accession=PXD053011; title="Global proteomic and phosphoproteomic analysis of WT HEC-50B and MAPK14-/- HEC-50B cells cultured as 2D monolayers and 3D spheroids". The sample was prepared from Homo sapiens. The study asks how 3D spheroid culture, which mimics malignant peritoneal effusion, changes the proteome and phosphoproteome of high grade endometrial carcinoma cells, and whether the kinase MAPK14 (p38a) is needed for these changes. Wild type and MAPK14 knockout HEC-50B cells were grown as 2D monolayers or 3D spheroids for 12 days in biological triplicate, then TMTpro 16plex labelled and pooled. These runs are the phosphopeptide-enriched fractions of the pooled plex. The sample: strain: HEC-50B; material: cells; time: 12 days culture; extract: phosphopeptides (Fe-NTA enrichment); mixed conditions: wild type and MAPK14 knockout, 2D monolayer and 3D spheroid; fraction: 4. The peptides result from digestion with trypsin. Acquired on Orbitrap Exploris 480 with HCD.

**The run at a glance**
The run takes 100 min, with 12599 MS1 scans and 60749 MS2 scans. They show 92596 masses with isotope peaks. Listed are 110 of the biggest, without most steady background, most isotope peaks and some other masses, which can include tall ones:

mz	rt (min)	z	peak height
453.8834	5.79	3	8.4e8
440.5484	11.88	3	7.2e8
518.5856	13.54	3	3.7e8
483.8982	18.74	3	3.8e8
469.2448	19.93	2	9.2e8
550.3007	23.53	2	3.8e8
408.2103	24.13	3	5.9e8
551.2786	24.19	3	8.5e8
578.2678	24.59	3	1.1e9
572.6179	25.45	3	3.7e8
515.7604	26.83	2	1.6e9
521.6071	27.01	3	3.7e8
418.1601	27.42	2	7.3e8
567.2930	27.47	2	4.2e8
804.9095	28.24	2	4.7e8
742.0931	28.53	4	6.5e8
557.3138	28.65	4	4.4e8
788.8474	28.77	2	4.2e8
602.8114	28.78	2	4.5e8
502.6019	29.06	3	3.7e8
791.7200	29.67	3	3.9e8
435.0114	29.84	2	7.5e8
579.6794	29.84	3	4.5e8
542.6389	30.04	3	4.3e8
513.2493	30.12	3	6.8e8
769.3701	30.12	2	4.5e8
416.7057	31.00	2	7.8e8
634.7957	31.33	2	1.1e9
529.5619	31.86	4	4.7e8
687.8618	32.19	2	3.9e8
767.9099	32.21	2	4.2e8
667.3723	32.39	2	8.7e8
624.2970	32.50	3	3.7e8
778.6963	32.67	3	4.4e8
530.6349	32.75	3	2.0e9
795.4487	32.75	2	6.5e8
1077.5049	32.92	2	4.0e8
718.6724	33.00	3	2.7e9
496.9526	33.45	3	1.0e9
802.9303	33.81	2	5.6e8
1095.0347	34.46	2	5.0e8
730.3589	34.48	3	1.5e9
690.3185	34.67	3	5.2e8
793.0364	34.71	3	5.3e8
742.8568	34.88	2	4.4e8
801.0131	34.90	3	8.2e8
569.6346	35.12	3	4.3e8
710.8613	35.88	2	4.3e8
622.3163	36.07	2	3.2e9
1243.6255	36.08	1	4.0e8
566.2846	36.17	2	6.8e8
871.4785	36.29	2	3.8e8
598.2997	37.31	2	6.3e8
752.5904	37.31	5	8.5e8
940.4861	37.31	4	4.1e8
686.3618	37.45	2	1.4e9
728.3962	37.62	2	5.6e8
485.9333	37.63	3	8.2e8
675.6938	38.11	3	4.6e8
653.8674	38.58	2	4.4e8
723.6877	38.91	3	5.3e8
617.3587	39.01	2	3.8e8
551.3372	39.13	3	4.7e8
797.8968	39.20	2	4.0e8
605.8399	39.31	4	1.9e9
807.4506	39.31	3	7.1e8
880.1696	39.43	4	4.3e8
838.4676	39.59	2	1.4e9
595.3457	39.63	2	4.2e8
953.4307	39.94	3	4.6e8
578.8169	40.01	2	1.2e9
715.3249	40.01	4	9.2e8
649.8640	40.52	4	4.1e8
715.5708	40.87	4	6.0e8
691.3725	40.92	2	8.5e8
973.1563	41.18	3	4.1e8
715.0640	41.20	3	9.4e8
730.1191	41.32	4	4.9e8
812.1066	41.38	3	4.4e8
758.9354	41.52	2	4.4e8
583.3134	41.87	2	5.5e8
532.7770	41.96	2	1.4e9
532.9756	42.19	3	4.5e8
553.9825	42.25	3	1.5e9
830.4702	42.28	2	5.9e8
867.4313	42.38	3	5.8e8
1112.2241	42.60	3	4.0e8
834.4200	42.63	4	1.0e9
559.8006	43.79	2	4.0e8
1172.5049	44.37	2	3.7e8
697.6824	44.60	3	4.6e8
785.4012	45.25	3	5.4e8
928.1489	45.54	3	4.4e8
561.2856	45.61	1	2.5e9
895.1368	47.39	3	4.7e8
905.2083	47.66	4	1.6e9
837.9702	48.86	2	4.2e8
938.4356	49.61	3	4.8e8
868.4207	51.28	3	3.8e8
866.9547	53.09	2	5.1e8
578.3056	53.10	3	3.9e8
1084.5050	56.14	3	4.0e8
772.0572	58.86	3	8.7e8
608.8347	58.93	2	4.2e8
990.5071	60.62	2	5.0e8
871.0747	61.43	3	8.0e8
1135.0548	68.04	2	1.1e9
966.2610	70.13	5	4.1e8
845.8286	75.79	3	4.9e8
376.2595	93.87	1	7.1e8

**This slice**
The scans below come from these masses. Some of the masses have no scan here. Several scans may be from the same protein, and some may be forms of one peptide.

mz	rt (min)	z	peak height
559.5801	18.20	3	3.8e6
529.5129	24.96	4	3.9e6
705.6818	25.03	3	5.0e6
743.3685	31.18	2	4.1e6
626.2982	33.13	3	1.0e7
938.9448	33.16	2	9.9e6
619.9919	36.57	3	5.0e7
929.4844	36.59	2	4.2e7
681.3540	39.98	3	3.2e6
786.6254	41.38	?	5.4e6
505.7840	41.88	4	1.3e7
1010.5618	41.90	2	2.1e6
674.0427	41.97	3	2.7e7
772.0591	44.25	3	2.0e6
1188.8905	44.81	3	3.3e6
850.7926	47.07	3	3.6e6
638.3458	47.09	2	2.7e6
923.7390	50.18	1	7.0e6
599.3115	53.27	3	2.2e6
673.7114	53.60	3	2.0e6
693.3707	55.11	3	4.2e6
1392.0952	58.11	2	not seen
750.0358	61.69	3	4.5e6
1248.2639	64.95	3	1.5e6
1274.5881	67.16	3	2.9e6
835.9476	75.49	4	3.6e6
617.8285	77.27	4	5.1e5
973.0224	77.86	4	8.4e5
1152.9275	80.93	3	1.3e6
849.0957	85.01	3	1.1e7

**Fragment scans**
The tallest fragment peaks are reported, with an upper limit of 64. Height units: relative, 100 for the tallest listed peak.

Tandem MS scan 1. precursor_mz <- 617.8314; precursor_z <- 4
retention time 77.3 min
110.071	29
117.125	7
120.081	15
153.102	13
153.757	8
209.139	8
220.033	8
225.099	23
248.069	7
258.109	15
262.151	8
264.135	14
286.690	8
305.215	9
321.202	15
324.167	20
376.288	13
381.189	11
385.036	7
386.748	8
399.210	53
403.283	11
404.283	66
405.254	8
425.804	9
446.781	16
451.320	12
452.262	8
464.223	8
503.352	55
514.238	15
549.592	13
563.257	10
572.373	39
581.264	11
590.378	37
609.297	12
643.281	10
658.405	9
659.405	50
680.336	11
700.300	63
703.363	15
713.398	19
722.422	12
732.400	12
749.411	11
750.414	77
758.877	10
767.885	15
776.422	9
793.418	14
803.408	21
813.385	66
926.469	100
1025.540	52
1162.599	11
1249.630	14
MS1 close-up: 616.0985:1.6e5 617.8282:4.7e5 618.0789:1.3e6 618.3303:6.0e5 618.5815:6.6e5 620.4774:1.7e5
Proposed peptides: {"[TMTpro]-VVSC[Carbamidomethyl]LAEGVSHVIIGEDHSR": "strong"}
Peak assignments: 926.469: y8, 750.414: b4, 404.283: b1, 813.385: y7, 700.300: y6, 503.352: b2, 399.210: y3, 1025.540: y9, 572.373: b3-H2O, 110.071: immonium H, 225.099: int SH, 803.408: y15 2+, 324.167: int VSH, 767.885: y14 2+, 258.109: int AEG, 703.363: y13 2+, 514.238: y4, 1249.630: y11, 376.288: a1, 732.400: b4-H2O, 722.422: a4, 1162.599: y10, 381.189: int GVSH, 643.281: y5, 758.877: y14-H2O 2+, 305.215: intact tag, 262.151: y2, 248.069: int SC[Carbamidomethyl]

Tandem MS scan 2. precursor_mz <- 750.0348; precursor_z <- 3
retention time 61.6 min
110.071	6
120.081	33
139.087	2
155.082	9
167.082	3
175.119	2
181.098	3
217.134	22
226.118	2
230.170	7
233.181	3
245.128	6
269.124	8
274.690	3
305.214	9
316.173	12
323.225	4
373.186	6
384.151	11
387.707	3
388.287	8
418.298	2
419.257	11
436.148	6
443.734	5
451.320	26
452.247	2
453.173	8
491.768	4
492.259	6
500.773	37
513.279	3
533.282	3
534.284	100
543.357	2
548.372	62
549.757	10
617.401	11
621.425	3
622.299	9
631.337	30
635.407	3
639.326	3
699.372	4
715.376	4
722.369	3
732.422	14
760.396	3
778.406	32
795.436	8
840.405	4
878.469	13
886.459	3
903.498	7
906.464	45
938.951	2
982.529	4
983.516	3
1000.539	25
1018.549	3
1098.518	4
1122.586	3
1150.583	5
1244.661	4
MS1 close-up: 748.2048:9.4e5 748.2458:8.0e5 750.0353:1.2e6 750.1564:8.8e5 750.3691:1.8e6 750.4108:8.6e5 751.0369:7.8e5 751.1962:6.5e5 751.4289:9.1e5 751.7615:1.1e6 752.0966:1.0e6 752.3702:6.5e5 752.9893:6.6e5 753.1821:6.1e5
Proposed peptides: {"[TMTpro]-NDPFQPFPGNDS[Phospho]PK[TMTpro]": "very strong"}
Peak assignments: 534.284: b2, 548.372: y2, 906.464: b5, 500.773: y7-H3PO4 2+, 120.081: immonium F, 778.406: b4, 631.337: b3, 451.320: y1, 1000.539: y7-H3PO4, 217.134: int PF-CO, 732.422: y4-H3PO4, 878.469: a5, 419.257: b1, 384.151: int PGND, 549.757: y7 2+, 155.082: int PG, 305.214: intact tag, 269.124: int PGN, 245.128: int PF, 373.186: int PFQ, 1150.583: b7, 1098.518: y7, 1244.661: y9-H3PO4, 715.376: y3, 274.690: y2 2+, 1122.586: a7, 760.396: b4-H2O, 452.247: y6-H3PO4 2+, 226.118: int QP

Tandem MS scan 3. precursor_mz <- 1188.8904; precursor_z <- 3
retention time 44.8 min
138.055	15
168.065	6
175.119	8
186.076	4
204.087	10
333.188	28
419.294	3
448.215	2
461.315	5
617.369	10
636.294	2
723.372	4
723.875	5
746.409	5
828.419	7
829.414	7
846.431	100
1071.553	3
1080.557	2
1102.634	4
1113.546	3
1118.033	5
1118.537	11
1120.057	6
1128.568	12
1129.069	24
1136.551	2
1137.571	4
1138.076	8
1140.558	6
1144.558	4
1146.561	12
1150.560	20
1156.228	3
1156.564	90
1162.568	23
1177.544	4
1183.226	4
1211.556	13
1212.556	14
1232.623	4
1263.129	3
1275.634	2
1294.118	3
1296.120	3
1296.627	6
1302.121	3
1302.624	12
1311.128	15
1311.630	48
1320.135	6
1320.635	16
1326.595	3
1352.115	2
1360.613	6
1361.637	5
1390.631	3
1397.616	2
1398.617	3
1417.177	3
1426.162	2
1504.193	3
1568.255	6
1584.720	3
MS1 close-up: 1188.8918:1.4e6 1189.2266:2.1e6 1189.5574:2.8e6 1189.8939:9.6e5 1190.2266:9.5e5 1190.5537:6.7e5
Proposed peptides: {"[TMTpro]-RSS[Phospho]EASQAEGRPQNVSVADSYDPISTDASR": "weak", "[TMTpro]-RS[Phospho]SEASQAEGRPQNVSVADSYDPISTDASR": "very weak", "[TMTpro]-RSSEAS[Phospho]QAEGRPQNVSVADSYDPISTDASR": "very weak"}
The site of the modification is ambiguous.
Peak assignments, taking the likeliest candidate: 846.431: y8, 333.188: y3, 1129.069: b19-H3PO4 2+ iso1, 1311.128: b22-H3PO4 2+, 1212.556: b20-NH3 2+, 1211.556: y11, 1128.568: b19-H3PO4 2+, 1118.537: y21 2+ iso1, 617.369: b3-H3PO4, 175.119: y1, 828.419: y8-H2O, 461.315: b1, 723.875: b11-H3PO4 2+ iso1, 1118.033: y21 2+, 746.409: b4-H3PO4, 723.372: b11-H3PO4 2+, 1232.623: b9-H3PO4, 1156.228: p-H3PO4 3+, 1398.617: y13 iso1, 448.215: y4, 1397.616: y13, 636.294: y6

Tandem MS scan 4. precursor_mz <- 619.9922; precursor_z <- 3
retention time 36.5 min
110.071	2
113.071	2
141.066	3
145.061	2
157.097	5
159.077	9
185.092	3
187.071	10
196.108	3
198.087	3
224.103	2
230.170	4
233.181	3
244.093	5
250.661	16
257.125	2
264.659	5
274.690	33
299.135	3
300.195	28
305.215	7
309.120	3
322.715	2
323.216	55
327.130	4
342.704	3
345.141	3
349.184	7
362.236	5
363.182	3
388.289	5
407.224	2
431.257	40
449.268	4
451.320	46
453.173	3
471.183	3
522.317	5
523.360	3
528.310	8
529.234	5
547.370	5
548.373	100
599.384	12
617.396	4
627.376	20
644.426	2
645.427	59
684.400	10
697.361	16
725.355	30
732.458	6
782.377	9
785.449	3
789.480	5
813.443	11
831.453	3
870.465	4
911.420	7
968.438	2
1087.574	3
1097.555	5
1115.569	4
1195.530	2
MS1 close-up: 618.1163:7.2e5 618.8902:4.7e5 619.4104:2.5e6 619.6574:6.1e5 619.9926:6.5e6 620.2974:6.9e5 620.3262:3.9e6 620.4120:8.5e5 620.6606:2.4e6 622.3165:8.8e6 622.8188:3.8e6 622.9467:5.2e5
Proposed peptides: {"[TMTpro]-GS[Phospho]PVGEGTGSPPK[TMTpro]": "very strong"}
Peak assignments: 548.373: y2, 645.427: y3, 323.216: y3 2+, 451.320: y1, 431.257: b2-H3PO4, 274.690: y2 2+, 725.355: b4, 627.376: b4-H3PO4, 697.361: a4, 813.443: b6-H3PO4, 684.400: b5-H3PO4, 187.071: int GE, 782.377: b5, 159.077: int GT, 528.310: b3-H3PO4, 305.215: intact tag, 911.420: b6, 732.458: y4, 529.234: b2, 362.236: b1, 157.097: int VG, 789.480: y5, 244.093: int GEG, 870.465: b7-H3PO4, 1115.569: b10-H3PO4, 141.066: int GT-H2O, 185.092: int SP, 345.141: int GEGT, 145.061: int GS, 1195.530: b10-H2O, 968.438: b7

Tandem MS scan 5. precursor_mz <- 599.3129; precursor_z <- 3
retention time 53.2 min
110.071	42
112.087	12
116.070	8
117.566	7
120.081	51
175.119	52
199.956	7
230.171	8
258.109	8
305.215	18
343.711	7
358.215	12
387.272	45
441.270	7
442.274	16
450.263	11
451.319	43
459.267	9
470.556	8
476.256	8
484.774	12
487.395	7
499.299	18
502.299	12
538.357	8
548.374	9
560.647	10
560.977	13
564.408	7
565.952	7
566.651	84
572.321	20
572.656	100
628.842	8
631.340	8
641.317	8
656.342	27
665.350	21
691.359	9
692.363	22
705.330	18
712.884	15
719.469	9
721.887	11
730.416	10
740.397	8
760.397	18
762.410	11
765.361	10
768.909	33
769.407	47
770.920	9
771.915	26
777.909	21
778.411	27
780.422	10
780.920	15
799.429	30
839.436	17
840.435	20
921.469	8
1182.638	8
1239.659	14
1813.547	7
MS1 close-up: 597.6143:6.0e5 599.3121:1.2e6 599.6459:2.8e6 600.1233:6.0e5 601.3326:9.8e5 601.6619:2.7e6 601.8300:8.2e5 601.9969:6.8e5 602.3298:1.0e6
Proposed peptides: {"[TMTpro]-HGPFRS[Phospho]VEDLVR": "very strong"}
Peak assignments: 566.651: p-H3PO4 3+, 175.119: y1, 120.081: immonium F, 387.272: y3, 110.071: immonium H, 799.429: y7-H3PO4, 656.342: b9-H3PO4 2+, 705.330: b9 2+, 499.299: b2, 305.215: intact tag, 442.274: b1, 712.884: b10-H3PO4 2+, 484.774: b6-H3PO4 2+, 112.087: immonium R-NH3, 502.299: y4, 450.263: b5 2+, 730.416: y6, 631.340: y5, 628.842: y11-H3PO4 2+

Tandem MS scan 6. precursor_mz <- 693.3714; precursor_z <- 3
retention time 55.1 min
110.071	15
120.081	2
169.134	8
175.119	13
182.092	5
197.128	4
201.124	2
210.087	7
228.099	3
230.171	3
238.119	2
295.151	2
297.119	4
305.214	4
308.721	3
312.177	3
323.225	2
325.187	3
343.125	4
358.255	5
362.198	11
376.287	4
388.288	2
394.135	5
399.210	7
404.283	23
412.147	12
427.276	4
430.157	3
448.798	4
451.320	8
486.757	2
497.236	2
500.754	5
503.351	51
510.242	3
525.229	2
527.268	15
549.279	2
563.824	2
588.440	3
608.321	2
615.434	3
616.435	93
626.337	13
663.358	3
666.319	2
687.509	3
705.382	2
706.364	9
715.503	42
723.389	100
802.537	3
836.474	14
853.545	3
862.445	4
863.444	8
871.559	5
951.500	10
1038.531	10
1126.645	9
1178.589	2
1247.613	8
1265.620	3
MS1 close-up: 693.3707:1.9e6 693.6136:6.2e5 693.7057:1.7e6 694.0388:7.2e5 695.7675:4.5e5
Proposed peptides: {"[TMTpro]-VVLVSS[Phospho]ASDIPVQSHR": "strong"}
Peak assignments: 723.389: y6, 616.435: b3, 503.351: b2, 715.503: b4, 404.283: b1, 110.071: immonium H, 527.268: y4, 836.474: y7, 175.119: y1, 626.337: y5, 362.198: y6 2+, 951.500: y8, 1038.531: y9, 706.364: y6-NH3, 169.134: int PV-CO, 399.210: y3, 871.559: b6-H3PO4, 305.214: intact tag, 376.287: a1, 197.128: int PV, 588.440: a3, 325.187: int PVQ, 687.509: a4, 802.537: b5, 312.177: y2, 1265.620: y12-H3PO4, 510.242: y4-NH3, 705.382: y6-H2O, 608.321: y5-H2O, 1178.589: y11-H3PO4, 549.279: int PVQSH, 295.151: y2-NH3

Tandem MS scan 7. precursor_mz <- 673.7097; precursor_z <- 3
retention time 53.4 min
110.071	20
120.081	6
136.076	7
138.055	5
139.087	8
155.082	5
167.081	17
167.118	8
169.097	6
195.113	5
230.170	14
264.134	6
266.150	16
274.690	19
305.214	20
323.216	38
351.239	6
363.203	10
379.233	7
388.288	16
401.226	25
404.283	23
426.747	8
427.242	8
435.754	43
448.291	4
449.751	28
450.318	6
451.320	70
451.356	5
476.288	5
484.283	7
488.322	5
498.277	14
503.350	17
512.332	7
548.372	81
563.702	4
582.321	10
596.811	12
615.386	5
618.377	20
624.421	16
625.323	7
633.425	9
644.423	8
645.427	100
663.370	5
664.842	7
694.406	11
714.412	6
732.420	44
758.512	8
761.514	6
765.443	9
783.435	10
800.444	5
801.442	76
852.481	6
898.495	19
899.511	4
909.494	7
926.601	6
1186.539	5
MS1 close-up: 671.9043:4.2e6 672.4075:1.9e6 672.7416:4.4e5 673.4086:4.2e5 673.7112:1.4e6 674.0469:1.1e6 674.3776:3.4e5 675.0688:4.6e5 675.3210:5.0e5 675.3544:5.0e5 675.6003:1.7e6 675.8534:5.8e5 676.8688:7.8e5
Proposed peptides: {"[TMTpro]-VVDNS[Phospho]PPPALPPK[TMTpro]": "very strong"}
Peak assignments: 645.427: y3, 548.372: y2, 801.442: b5-H3PO4, 451.320: y1, 732.420: b4, 323.216: y3 2+, 404.283: b1, 305.214: intact tag, 618.377: b3, 274.690: y2 2+, 898.495: b6-H3PO4, 503.350: b2, 266.150: int PPA, 363.203: int PPPA, 758.512: y4, 167.118: int PP-CO, 379.233: int PPAL, 512.332: y7 2+, 926.601: y6, 169.097: int PA, 714.412: b4-H2O, 476.288: int PPPAL, 195.113: int PP

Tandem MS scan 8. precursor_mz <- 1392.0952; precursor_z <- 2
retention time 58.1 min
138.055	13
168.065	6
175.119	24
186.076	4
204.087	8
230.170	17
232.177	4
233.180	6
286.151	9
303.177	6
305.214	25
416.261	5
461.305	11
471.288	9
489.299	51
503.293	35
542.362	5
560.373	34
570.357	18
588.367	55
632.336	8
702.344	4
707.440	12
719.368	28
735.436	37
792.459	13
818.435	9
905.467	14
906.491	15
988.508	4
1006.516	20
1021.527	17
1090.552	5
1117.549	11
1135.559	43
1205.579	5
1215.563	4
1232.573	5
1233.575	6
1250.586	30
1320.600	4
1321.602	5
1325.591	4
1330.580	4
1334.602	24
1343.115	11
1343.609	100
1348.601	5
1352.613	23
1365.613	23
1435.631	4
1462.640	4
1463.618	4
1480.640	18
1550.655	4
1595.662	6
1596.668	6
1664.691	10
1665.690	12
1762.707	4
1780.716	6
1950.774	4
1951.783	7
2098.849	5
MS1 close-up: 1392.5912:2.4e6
Proposed peptides: {"[TMTpro]-PSVFGNDS[Phospho]DDDDETSVSESLQR": "very strong"}
Peak assignments: 588.367: b3, 489.299: b2, 1135.559: y10, 735.436: b4, 503.293: y4, 560.373: a3, 1250.586: y11, 719.368: y6, 305.214: intact tag, 175.119: y1, 1365.613: y12, 1006.516: y9, 570.357: b3-H2O, 1480.640: y13, 1021.527: b7, 905.467: y8, 792.459: b5, 707.440: a4, 1665.690: y15-H3PO4 iso1, 461.305: a2, 1117.549: y10-H2O, 1343.115: p-H3PO4 2+, 1664.691: y15-H3PO4, 286.151: y2-NH3, 471.288: b2-H2O, 818.435: y7, 632.336: y5, 1951.783: y18-H3PO4 iso1, 303.177: y2, 1596.668: y14 iso1, 1233.575: y11-H2O iso1, 1595.662: y14, 1205.579: b9-H3PO4, 416.261: y3, 1321.602: b10-H3PO4 iso1, 1090.552: b8-H3PO4, 1232.573: y11-H2O, 1320.600: b10-H3PO4, 1435.631: b11-H3PO4, 1463.618: y13-NH3, 1550.655: b12-H3PO4, 1950.774: y18-H3PO4, 988.508: y9-H2O, 702.344: y6-NH3, 1462.640: y13-H2O

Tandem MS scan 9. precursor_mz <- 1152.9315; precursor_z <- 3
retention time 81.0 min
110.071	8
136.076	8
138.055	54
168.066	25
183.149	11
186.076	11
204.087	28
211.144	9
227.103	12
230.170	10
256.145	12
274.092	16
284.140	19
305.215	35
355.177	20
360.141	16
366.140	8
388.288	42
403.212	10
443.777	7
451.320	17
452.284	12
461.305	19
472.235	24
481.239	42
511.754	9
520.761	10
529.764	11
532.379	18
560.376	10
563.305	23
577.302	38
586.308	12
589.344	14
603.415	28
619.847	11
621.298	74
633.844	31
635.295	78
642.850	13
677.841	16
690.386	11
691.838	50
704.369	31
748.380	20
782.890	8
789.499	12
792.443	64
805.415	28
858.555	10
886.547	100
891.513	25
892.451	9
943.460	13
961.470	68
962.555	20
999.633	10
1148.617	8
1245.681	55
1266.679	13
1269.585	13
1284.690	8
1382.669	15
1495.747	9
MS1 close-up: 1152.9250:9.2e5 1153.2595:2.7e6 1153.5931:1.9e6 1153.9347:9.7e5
Proposed peptides: {"[TMTpro]-FHDTSS[Phospho]PLLISGTSAAELPWAVK[TMTpro]PED": "strong"}
Peak assignments: 886.547: int PWAVK[TMTpro], 635.295: b8 2+, 961.470: b6-H3PO4, 792.443: y4, 1245.681: y8, 691.838: b9 2+, 481.239: b6-H3PO4 2+, 305.215: intact tag, 704.369: b3, 805.415: b4, 603.415: int AVK[TMTpro], 891.513: y5, 748.380: b10 2+, 962.555: y6, 355.177: int PWA, 284.140: int PW, 532.379: int VK[TMTpro], 360.141: y3, 1382.669: b9, 589.344: b2, 642.850: b9-H3PO4 2+, 1269.585: b8, 227.103: int PE, 586.308: b8-H3PO4 2+, 256.145: int PW-CO, 789.499: int WAVK[TMTpro], 452.284: b1, 183.149: int PL-CO, 529.764: b7-H3PO4 2+, 403.212: b4 2+, 1495.747: b10, 211.144: int PL, 892.451: b5, 782.890: b11-H2O 2+, 1284.690: b9-H3PO4, 110.071: immonium H

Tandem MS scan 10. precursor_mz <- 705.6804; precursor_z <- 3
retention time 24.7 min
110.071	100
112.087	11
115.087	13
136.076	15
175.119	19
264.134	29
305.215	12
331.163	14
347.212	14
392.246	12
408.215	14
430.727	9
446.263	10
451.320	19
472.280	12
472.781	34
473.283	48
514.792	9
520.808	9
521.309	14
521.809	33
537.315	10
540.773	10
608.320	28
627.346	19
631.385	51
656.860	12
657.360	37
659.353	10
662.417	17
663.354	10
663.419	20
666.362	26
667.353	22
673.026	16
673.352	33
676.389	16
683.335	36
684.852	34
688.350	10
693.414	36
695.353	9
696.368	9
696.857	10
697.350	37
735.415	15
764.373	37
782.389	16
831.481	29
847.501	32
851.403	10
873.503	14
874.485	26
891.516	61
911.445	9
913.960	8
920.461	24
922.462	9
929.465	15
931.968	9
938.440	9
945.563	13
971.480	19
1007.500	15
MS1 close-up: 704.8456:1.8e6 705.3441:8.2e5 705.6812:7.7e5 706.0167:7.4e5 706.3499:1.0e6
Proposed peptides: {"[TMTpro]-SSESS[Phospho]PQHPTPPARPR": "very strong"}
Peak assignments: 110.071: immonium H, 891.516: y8, 764.373: b5-H3PO4, 693.414: y6, 608.320: b3, 874.485: y8-NH3, 667.353: a4, 627.346: y11 2+, 175.119: y1, 673.026: p-H3PO4 3+, 676.389: y6-NH3, 873.503: y8-H2O, 347.212: y6 2+, 305.215: intact tag, 392.246: b1, 112.087: immonium R-NH3, 446.263: y8 2+, 695.353: b4, 514.792: y9 2+

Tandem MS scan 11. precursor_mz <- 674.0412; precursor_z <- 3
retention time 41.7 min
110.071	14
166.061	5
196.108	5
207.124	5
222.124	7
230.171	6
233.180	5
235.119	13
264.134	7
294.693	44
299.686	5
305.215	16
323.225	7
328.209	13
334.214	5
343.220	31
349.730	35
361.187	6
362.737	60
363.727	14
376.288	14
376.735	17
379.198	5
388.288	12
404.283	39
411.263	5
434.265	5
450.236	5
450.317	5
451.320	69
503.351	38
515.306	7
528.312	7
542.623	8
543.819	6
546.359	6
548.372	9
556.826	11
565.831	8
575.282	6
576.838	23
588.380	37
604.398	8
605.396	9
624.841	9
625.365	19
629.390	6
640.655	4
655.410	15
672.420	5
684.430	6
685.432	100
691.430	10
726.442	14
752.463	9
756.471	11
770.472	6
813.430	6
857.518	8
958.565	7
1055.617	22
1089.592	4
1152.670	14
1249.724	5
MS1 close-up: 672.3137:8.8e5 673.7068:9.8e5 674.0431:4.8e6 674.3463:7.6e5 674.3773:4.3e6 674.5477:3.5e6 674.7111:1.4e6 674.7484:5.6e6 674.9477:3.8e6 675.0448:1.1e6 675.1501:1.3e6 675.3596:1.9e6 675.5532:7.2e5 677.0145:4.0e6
Proposed peptides: {"[TMTpro]-VVTS[Phospho]PPPTTAPHK[TMTpro]": "very strong"}
Peak assignments: 685.432: y3, 451.320: y1, 294.693: y2 2+, 404.283: b1, 503.351: b2, 588.380: y2, 343.220: y3 2+, 576.838: y8 2+, 1055.617: y7, 625.365: y9 2+, 305.215: intact tag, 376.288: a1, 110.071: immonium H, 1152.670: y8, 235.119: int PH, 756.471: y4, 604.398: b3, 857.518: y5, 528.312: y7 2+, 958.565: y6, 770.472: b5-H3PO4, 207.124: int PH-CO, 1249.724: y9

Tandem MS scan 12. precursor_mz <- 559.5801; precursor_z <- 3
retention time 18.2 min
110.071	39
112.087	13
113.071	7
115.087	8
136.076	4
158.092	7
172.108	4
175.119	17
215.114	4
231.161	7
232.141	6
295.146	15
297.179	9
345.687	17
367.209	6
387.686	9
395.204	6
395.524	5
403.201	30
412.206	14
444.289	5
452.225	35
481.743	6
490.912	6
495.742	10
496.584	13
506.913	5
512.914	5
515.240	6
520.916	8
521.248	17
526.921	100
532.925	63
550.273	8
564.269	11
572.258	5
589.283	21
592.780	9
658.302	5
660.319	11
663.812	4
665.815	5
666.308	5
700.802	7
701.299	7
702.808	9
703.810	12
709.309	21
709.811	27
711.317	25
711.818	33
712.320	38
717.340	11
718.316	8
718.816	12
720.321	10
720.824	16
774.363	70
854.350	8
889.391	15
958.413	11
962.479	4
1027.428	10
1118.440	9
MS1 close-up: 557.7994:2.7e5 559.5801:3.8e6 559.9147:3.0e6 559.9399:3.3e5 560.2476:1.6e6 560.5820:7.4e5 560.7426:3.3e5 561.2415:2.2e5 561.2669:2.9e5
Proposed peptides: {"[TMTpro]-RC[Carbamidomethyl]S[Phospho]DGGAHGYGR": "very strong"}
Peak assignments: 526.921: p-H3PO4 3+, 774.363: y8, 110.071: immonium H, 452.225: y4, 403.201: b4-H3PO4 2+, 589.283: y5, 175.119: y1, 345.687: b3-H3PO4 2+, 295.146: y5 2+, 889.391: y9, 112.087: immonium R-NH3, 717.340: y7, 958.413: y10-H3PO4, 660.319: y6, 564.269: b8-H3PO4 2+, 495.742: b7-H3PO4 2+, 1118.440: y11-H3PO4, 592.780: b9-H3PO4 2+, 387.686: y8 2+, 231.161: b1 2+, 158.092: y1-NH3, 395.204: y3, 232.141: y2, 572.258: y5-NH3, 136.076: immonium Y, 215.114: y2-NH3

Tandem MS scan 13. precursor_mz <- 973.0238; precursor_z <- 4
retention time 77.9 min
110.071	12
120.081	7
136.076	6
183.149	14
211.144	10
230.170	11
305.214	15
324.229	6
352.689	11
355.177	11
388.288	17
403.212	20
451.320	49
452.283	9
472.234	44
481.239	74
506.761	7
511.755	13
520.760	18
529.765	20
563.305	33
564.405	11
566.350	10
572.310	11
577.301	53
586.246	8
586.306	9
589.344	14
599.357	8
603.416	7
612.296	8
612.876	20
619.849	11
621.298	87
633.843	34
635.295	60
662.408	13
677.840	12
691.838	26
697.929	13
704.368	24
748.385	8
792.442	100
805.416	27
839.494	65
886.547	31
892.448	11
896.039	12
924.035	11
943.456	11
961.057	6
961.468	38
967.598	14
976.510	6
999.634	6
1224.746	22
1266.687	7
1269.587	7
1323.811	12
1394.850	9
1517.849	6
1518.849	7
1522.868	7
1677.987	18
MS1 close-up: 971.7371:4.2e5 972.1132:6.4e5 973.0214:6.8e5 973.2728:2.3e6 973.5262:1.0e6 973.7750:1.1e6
Against scan 9, the neutral mass is about 432.29 Da heavier. Recurring here: scan 9's b3, b4, b4 2+, b5, b8, b8 2+, b9 2+ and b10 2+. Shifted by that mass: that scan's y3 to 792.442 (y4 here), y4 to 1224.746 (y5 here), y5 to 1323.811 (y6 here), y6 to 1394.850 (y7 here), y8 to 1677.987 (y9 here).
Proposed peptides: {"[TMTpro]-FHDTSS[Phospho]PLLISGTSAAELPWAVK[TMTpro]PEDK[TMTpro]": "very strong"}
Peak assignments: 792.442: y4, 481.239: b6-H3PO4 2+, 839.494: y9 2+, 635.295: b8 2+, 451.320: y1, 961.468: b6-H3PO4, 886.547: int PWAVK[TMTpro], 805.416: b4, 691.838: b9 2+, 704.368: b3, 1224.746: y5, 403.212: b4 2+, 529.765: b7-H3PO4 2+, 612.876: y5 2+, 1677.987: y9, 305.214: intact tag, 183.149: int PL-CO, 589.344: b2, 697.929: y7 2+, 662.408: y6 2+, 110.071: immonium H, 896.039: y10 2+, 1323.811: y6, 892.448: b5, 355.177: int PWA, 352.689: b3 2+, 211.144: int PL, 566.350: y2, 452.283: b1, 586.306: b8-H3PO4 2+, 1394.850: y7, 748.385: b10 2+, 1269.587: b8, 603.416: int AVK[TMTpro], 120.081: immonium F, 324.229: int PLL

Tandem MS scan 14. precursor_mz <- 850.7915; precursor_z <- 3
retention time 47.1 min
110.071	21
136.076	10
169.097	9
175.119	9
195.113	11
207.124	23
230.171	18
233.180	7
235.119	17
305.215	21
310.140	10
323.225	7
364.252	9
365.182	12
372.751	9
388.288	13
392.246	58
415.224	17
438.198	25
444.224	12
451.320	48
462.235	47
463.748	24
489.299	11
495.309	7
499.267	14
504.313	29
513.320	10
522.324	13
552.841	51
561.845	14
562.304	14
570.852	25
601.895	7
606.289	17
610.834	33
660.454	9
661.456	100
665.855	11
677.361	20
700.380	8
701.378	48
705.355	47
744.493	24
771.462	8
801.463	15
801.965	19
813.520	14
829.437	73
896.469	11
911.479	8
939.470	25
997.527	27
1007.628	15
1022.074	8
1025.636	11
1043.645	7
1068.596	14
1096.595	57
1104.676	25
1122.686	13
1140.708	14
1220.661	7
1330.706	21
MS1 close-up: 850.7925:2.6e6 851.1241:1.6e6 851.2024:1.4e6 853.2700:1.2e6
Proposed peptides: {"[TMTpro]-SPPDQPAVPHPPPST[Phospho]PIK[TMTpro]": "very strong"}
Peak assignments: 661.456: y3, 829.437: b5, 392.246: b1, 1096.595: b8, 451.320: y1, 701.378: b4, 610.834: y8 2+, 997.527: b7, 438.198: int PPDQ, 744.493: y4-H3PO4, 207.124: int PH-CO, 1330.706: b10, 110.071: immonium H, 305.215: intact tag, 606.289: int PPDQPA, 235.119: int PH, 1068.596: a8, 561.845: y8-H3PO4 2+, 562.304: y7 2+, 1122.686: y8-H3PO4, 665.855: b10 2+, 896.469: b15-H3PO4 2+, 489.299: b2, 195.113: int PP, 1025.636: y7-H3PO4, 513.320: y7-H3PO4 2+, 310.140: int PPD, 364.252: a1, 372.751: y4-H3PO4 2+, 169.097: int PA, 1220.661: y8

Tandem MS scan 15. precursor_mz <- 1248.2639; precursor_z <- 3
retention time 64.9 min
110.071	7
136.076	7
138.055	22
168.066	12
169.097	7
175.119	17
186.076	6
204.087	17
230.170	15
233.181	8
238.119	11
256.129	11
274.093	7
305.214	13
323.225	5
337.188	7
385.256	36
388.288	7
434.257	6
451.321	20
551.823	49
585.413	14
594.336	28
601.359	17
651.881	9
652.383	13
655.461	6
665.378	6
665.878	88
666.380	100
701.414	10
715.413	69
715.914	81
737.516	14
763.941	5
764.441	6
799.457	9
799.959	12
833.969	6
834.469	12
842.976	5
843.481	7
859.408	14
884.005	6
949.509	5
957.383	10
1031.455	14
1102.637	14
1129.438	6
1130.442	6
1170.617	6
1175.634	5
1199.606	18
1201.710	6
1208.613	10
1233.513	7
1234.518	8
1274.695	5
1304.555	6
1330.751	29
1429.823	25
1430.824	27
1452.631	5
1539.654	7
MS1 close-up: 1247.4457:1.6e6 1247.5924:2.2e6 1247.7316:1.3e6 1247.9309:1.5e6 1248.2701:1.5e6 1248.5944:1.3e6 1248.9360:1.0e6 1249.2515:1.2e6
Proposed peptides: {"[TMTpro]-K[TMTpro]YSDVEVPASVTGYSFASDGDSGTC[Carbamidomethyl]S[Phospho]PLR as its M+2 isotope": "moderate", "[TMTpro]-K[TMTpro]YSDVEVPASVTGYSFASDGDS[Phospho]GTC[Carbamidomethyl]SPLR as its M+2 isotope": "very weak", "[TMTpro]-K[TMTpro]YSDVEVPASVTGYSFASDGDSGT[Phospho]C[Carbamidomethyl]SPLR as its M+2 isotope": "very weak"}
The site of the modification is ambiguous.
Peak assignments, taking the likeliest candidate: 666.380: b6 2+ iso1, 665.878: b6 2+, 715.914: b7 2+ iso1, 715.413: b7 2+, 551.823: b4 2+, 385.256: y3, 1330.751: b6, 1430.824: b7 iso1, 1429.823: b7, 601.359: b5 2+, 175.119: y1, 859.408: y8-H3PO4, 1102.637: b4, 737.516: b1, 1031.455: y10-H3PO4, 305.214: intact tag, 834.469: b10-NH3 2+, 799.959: b9 2+ iso1, 256.129: int PAS, 238.119: int PAS-H2O, 957.383: y8, 799.457: b9 2+, 1234.518: y12-H3PO4 iso1, 169.097: int PA, 136.076: immonium Y, 843.481: b10 2+ iso1, 1233.513: y12-H3PO4, 1130.442: y10 iso1, 1304.555: y13-H3PO4, 1129.438: y10, 764.441: b8 2+ iso1, 833.969: b10-H2O 2+, 1201.710: b5, 842.976: b10 2+, 763.941: b8 2+

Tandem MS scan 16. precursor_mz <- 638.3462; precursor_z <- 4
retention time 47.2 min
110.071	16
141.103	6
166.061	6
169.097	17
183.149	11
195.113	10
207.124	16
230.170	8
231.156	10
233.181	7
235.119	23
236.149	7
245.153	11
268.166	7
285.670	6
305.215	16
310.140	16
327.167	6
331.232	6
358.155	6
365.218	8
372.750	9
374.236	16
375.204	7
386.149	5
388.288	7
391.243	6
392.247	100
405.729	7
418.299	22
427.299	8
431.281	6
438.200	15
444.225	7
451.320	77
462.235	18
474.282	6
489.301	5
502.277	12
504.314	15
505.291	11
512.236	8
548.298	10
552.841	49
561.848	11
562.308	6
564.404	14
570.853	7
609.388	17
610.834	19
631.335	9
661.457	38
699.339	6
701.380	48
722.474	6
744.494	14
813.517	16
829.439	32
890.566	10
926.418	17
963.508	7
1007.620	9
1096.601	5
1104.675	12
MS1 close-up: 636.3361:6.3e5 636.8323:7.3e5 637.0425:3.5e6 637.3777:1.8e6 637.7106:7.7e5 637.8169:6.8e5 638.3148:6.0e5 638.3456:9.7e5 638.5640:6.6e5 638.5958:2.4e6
Same neutral mass as scan 14, at another charge and at about the same time. Shared peaks include scan 14's b2, b4, b5, b8, y1, y3, y7 2+ and y8 2+.
Proposed peptides: {"[TMTpro]-SPPDQPAVPHPPPST[Phospho]PIK[TMTpro]": "strong"}
Peak assignments: 392.247: b1, 451.320: y1, 701.380: b4, 661.457: y3, 829.439: b5, 235.119: int PH, 610.834: y8 2+, 169.097: int PA, 310.140: int PPD, 110.071: immonium H, 305.215: intact tag, 207.124: int PH-CO, 438.200: int PPDQ, 744.494: y4-H3PO4, 564.404: y2, 502.277: int PAVPH, 561.848: y8-H3PO4 2+, 195.113: int PP, 372.750: y4-H3PO4 2+, 365.218: int PAVP, 268.166: int PAV, 331.232: y3 2+, 141.103: int PA-CO, 562.308: y7 2+, 489.301: b2, 1096.601: b8

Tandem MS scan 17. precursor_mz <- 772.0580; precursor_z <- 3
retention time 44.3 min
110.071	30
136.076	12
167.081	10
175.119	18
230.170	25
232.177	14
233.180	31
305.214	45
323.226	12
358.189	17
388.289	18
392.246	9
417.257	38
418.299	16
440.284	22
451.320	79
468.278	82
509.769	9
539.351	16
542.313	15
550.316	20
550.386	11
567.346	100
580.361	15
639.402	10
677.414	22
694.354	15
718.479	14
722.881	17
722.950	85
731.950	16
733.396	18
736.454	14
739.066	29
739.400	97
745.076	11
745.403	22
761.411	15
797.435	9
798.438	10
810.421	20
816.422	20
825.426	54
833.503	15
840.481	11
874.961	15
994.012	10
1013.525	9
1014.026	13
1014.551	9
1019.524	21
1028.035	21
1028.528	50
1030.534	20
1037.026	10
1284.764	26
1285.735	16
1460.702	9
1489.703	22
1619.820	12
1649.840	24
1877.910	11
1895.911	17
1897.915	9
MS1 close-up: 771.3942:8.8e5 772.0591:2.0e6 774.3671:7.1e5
Proposed peptides: {"[TMTpro]-YVPPS[Phospho]STDRSPYEK[TMTpro]": "weak", "[TMTpro]-YVPPSS[Phospho]TDRSPYEK[TMTpro]": "very weak", "[TMTpro]-YVPPSSTDRS[Phospho]PYEK[TMTpro]": "very weak", "[TMTpro]-YVPPSST[Phospho]DRSPYEK[TMTpro]": "very weak"}
The site of the modification is ambiguous.
Peak assignments, taking the likeliest candidate: 567.346: b2, 739.400: p-H3PO4 3+, 468.278: b1, 451.320: y1, 825.426: y12-H3PO4 2+, 305.214: intact tag, 1649.840: y12-H3PO4, 440.284: a1, 539.351: a2, 542.313: y6 2+, 580.361: y2, 874.961: y13-H3PO4 2+, 136.076: immonium Y, 840.481: y4

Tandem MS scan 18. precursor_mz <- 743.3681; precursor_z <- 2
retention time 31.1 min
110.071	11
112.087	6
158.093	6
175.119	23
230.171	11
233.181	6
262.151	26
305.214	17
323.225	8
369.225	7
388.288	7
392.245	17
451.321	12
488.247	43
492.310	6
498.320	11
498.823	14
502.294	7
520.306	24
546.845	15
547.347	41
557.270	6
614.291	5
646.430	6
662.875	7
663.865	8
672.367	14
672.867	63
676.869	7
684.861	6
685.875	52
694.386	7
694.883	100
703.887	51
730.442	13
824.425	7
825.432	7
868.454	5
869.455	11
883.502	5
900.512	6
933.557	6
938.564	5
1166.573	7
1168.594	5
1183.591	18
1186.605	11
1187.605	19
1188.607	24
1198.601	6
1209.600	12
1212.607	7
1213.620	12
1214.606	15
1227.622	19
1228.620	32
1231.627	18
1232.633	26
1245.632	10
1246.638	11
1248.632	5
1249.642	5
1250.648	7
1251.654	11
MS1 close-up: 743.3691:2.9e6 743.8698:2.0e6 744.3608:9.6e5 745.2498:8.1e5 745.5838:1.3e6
Proposed peptides: {"[TMTpro]-SQPLTS[Phospho]PESR": "very strong"}
Peak assignments: 488.247: y4, 262.151: y2, 520.306: b2, 175.119: y1, 392.245: b1, 305.214: intact tag, 730.442: b4, 502.294: b2-H2O, 158.093: y1-NH3, 492.310: a2, 112.087: immonium R-NH3, 900.512: b6-H3PO4, 557.270: y5-H3PO4, 868.454: y8-H3PO4

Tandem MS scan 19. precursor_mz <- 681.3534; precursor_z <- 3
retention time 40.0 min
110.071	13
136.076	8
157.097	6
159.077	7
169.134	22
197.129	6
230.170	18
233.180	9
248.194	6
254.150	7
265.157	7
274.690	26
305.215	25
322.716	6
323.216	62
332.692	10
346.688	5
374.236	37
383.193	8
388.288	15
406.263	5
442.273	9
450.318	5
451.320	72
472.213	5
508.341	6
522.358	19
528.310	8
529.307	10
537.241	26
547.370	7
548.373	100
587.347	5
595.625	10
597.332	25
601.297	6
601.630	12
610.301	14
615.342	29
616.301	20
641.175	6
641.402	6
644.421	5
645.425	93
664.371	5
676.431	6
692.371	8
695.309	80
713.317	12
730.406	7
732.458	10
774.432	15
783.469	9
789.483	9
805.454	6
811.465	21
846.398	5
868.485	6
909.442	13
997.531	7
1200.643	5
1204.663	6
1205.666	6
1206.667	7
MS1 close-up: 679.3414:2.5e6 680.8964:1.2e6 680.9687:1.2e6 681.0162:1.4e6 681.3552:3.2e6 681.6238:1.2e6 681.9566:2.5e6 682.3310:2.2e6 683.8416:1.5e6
Relative to scan 4, this peptide measures about 184.08 Da heavier. The peaks in common include scan 4's y1, y2, y2 2+, y3, y3 2+, y4 and y5. Moved by the same mass: that scan's b2 to 713.317 (b4 here), b4 to 909.442 (b6 here).
Proposed peptides: {"[TMTpro]-S[Phospho]PGSPVGEGTGSPPK[TMTpro]": "very strong"}
Peak assignments: 548.373: y2, 645.425: y3, 695.309: b4-H2O, 451.320: y1, 323.216: y3 2+, 615.342: b4-H3PO4, 274.690: y2 2+, 305.215: intact tag, 169.134: int PV-CO, 811.465: b6-H3PO4, 909.442: b6, 713.317: b4, 732.458: y4, 789.483: y5, 528.310: b3-H3PO4, 383.193: int PVGE, 254.150: int PVG, 997.531: b8-H3PO4, 159.077: int GT, 868.485: b7-H3PO4, 197.129: int PV, 157.097: int VG, 472.213: b1

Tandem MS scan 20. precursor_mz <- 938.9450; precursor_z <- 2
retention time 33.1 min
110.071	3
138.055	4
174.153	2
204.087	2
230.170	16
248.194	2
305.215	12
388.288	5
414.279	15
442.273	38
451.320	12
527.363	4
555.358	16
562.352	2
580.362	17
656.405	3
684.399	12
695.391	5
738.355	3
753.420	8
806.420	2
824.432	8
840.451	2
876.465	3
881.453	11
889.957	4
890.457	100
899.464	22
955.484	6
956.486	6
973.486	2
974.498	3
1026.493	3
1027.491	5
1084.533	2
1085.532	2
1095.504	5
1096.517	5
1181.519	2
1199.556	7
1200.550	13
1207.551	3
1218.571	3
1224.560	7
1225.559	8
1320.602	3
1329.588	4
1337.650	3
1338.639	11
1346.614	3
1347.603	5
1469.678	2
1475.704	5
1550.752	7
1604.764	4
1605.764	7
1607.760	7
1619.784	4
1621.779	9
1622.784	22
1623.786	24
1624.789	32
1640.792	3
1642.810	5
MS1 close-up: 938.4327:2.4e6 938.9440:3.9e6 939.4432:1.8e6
Proposed peptides: {"[TMTpro]-HLES[Phospho]SDEDEK[TMTpro]": "strong"}
Peak assignments: 442.273: b1, 580.362: y2, 555.358: b2, 414.279: a1, 305.215: intact tag, 451.320: y1, 684.399: b3, 1225.559: y8-H3PO4 iso1, 753.420: b4-H3PO4, 824.432: y4, 1224.560: y8-H3PO4, 1199.556: b8-H3PO4, 956.486: b6-H3PO4 iso1, 955.484: b6-H3PO4, 1095.504: y7-H3PO4, 695.391: y3, 527.363: a2, 889.957: p-H3PO4 2+, 1337.650: y9-H3PO4, 1026.493: y6, 110.071: immonium H, 656.405: a3, 1085.532: b7-H3PO4 iso1, 1084.533: b7-H3PO4, 562.352: y2-H2O, 806.420: y4-H2O, 840.451: b5-H3PO4

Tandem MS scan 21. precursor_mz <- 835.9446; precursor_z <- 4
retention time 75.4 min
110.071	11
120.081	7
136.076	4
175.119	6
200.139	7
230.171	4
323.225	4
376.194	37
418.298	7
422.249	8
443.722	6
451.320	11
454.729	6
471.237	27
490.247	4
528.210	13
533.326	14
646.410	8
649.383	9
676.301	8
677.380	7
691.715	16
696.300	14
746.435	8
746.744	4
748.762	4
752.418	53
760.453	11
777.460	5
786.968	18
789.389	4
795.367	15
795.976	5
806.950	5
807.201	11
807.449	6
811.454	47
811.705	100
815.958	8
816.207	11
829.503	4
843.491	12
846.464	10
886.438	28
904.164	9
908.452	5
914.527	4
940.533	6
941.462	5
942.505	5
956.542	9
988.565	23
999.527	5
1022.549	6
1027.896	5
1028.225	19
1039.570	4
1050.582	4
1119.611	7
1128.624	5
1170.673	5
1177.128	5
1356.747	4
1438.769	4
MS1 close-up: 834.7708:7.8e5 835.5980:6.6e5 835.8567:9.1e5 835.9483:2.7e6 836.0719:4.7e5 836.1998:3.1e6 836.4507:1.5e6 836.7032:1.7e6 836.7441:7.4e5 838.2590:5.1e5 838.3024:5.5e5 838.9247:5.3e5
Proposed peptides: {"[TMTpro]-IDLNLDIS[Phospho]PQRPRPTLQLPLANDGGSR": "very strong"}
Peak assignments: 811.705: p-H3PO4 4+ iso1, 811.454: p-H3PO4 4+, 376.194: y4, 886.438: y9, 988.565: b6, 691.715: y19 3+, 533.326: b2, 760.453: b4, 846.464: y16 2+, 646.410: b3, 676.301: y7, 418.298: b1, 175.119: y1, 443.722: y9 2+, 1170.673: b8-H3PO4, 999.527: y10, 789.389: y8, 1438.769: y14

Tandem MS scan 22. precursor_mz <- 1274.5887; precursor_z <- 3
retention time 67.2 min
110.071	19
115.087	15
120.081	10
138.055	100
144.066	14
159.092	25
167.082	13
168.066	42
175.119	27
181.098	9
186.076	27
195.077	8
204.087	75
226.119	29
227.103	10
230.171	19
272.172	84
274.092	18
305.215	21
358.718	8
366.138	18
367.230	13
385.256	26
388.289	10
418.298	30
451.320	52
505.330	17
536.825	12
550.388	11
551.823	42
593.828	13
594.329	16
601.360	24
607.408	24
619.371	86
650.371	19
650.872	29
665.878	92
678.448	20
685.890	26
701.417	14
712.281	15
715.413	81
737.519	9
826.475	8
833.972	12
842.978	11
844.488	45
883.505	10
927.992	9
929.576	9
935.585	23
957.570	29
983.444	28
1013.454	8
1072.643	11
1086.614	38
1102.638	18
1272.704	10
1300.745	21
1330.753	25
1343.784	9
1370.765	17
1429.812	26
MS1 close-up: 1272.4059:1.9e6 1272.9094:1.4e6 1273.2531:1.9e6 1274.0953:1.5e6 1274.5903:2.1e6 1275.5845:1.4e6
Proposed peptides: {"[TMTpro]-K[TMTpro]YSDVEVPAS[Phospho]VTGYSFASDGDSGTC[Carbamidomethyl]S[Phospho]PLR as its M+1 isotope": "very weak", "[TMTpro]-K[TMTpro]YSDVEVPAS[Phospho]VTGYSFAS[Phospho]DGDSGTC[Carbamidomethyl]SPLR as its M+1 isotope": "very weak", "[TMTpro]-K[TMTpro]YSDVEVPAS[Phospho]VTGYS[Phospho]FASDGDSGTC[Carbamidomethyl]SPLR as its M+1 isotope": "very weak", "[TMTpro]-K[TMTpro]YSDVEVPASVTGYSFASDGDS[Phospho]GTC[Carbamidomethyl]S[Phospho]PLR as its M+1 isotope": "very weak"}
The site of the modification is ambiguous.
Peak assignments, taking the likeliest candidate: 665.878: b6 2+, 715.413: b7 2+, 551.823: b4 2+, 175.119: y1, 1429.812: b7, 385.256: y3, 1330.753: b6, 601.360: b5 2+, 305.215: intact tag, 1102.638: b4, 712.281: y5, 833.972: b10-H3PO4 2+, 883.505: b11-H3PO4 2+, 120.081: immonium F, 737.519: b1

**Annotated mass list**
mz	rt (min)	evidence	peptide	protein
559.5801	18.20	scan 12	[TMTpro]-RC[Carbamidomethyl]S[Phospho]DGGAHGYGR	GLI3
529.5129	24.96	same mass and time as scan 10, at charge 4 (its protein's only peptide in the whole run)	[TMTpro]-SSESS[Phospho]PQHPTPPARPR	MAP2K7 (rests on one peptide)
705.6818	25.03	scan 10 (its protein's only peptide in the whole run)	[TMTpro]-SSESS[Phospho]PQHPTPPARPR	MAP2K7 (rests on one peptide)
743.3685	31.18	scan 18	[TMTpro]-SQPLTS[Phospho]PESR	UTRN
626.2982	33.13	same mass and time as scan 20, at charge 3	[TMTpro]-HLES[Phospho]SDEDEK[TMTpro]	UTRN
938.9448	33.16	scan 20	[TMTpro]-HLES[Phospho]SDEDEK[TMTpro]	UTRN
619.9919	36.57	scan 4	[TMTpro]-GS[Phospho]PVGEGTGSPPK[TMTpro]	ADD1
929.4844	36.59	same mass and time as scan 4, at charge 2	[TMTpro]-GS[Phospho]PVGEGTGSPPK[TMTpro]	ADD1
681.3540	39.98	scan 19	[TMTpro]-S[Phospho]PGSPVGEGTGSPPK[TMTpro]	ADD1
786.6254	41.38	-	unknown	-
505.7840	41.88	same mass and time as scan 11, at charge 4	[TMTpro]-VVTS[Phospho]PPPTTAPHK[TMTpro]	ADD1
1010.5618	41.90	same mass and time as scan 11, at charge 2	[TMTpro]-VVTS[Phospho]PPPTTAPHK[TMTpro]	ADD1
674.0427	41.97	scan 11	[TMTpro]-VVTS[Phospho]PPPTTAPHK[TMTpro]	ADD1
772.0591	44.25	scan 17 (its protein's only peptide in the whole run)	[TMTpro]-YVPPS[Phospho]STDRSPYEK[TMTpro] (site uncertain)	MUC1 (rests on one peptide)
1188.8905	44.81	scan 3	[TMTpro]-RSS[Phospho]EASQAEGRPQNVSVADSYDPISTDASR (site uncertain)	GLI3
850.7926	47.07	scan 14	[TMTpro]-SPPDQPAVPHPPPST[Phospho]PIK[TMTpro]	ADD1
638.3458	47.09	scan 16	[TMTpro]-SPPDQPAVPHPPPST[Phospho]PIK[TMTpro]	ADD1
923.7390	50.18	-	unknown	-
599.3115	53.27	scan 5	[TMTpro]-HGPFRS[Phospho]VEDLVR	EEPD1
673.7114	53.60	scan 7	[TMTpro]-VVDNS[Phospho]PPPALPPK[TMTpro]	RAPGEF1 (or a close relative)
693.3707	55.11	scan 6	[TMTpro]-VVLVSS[Phospho]ASDIPVQSHR	UTRN
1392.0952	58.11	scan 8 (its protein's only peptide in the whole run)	[TMTpro]-PSVFGNDS[Phospho]DDDDETSVSESLQR	NSRP1 (rests on one peptide)
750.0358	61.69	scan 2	[TMTpro]-NDPFQPFPGNDS[Phospho]PK[TMTpro]	EPS15
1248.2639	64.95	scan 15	[TMTpro]-K[TMTpro]YSDVEVPASVTGYSFASDGDSGTC[Carbamidomethyl]S[Phospho]PLR as its M+2 isotope (site uncertain)	ADD1
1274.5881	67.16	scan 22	[TMTpro]-K[TMTpro]YSDVEVPAS[Phospho]VTGYSFASDGDSGTC[Carbamidomethyl]S[Phospho]PLR as its M+1 isotope (only a guess)	ADD1, if the peptide is right
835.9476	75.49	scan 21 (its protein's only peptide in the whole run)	[TMTpro]-IDLNLDIS[Phospho]PQRPRPTLQLPLANDGGSR	MAP2K7 (rests on one peptide)
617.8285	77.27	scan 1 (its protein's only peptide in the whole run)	[TMTpro]-VVSC[Carbamidomethyl]LAEGVSHVIIGEDHSR	LIG4 (rests on one peptide)
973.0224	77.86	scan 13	[TMTpro]-FHDTSS[Phospho]PLLISGTSAAELPWAVK[TMTpro]PEDK[TMTpro]	EPS15
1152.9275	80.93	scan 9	[TMTpro]-FHDTSS[Phospho]PLLISGTSAAELPWAVK[TMTpro]PED	EPS15
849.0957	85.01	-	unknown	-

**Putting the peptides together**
- Scans 2, 9 and 13: 3 peptides of Epidermal growth factor receptor substrate 15 (EPS15, P42566). These scans cover residues 103-129 and 803-816 of its 896 residues.
- Scans 3 and 12: 2 peptides of Transcriptional activator GLI3 (GLI3, P10071). These scans cover residues 875-904 and 978-989 of its 1580 residues.
- Scans 4, 11, 14, 15, 16 and 19: 5 peptides of Alpha-adducin (ADD1, P35611). These scans cover residues 9-21, 355-369, 406-434 and 600-617 of its 737 residues. Scan 22 may belong here too.
- Scans 6, 18 and 20: 3 peptides of Utrophin (UTRN, P46939). These scans cover residues 1400-1409, 1792-1801 and 2206-2221 of its 3433 residues.
- Scans 10 and 21: 2 peptides of Dual specificity mitogen-activated protein kinase kinase 7 (MAP2K7, O14733). These scans cover residues 28-54 and 57-72 of its 419 residues.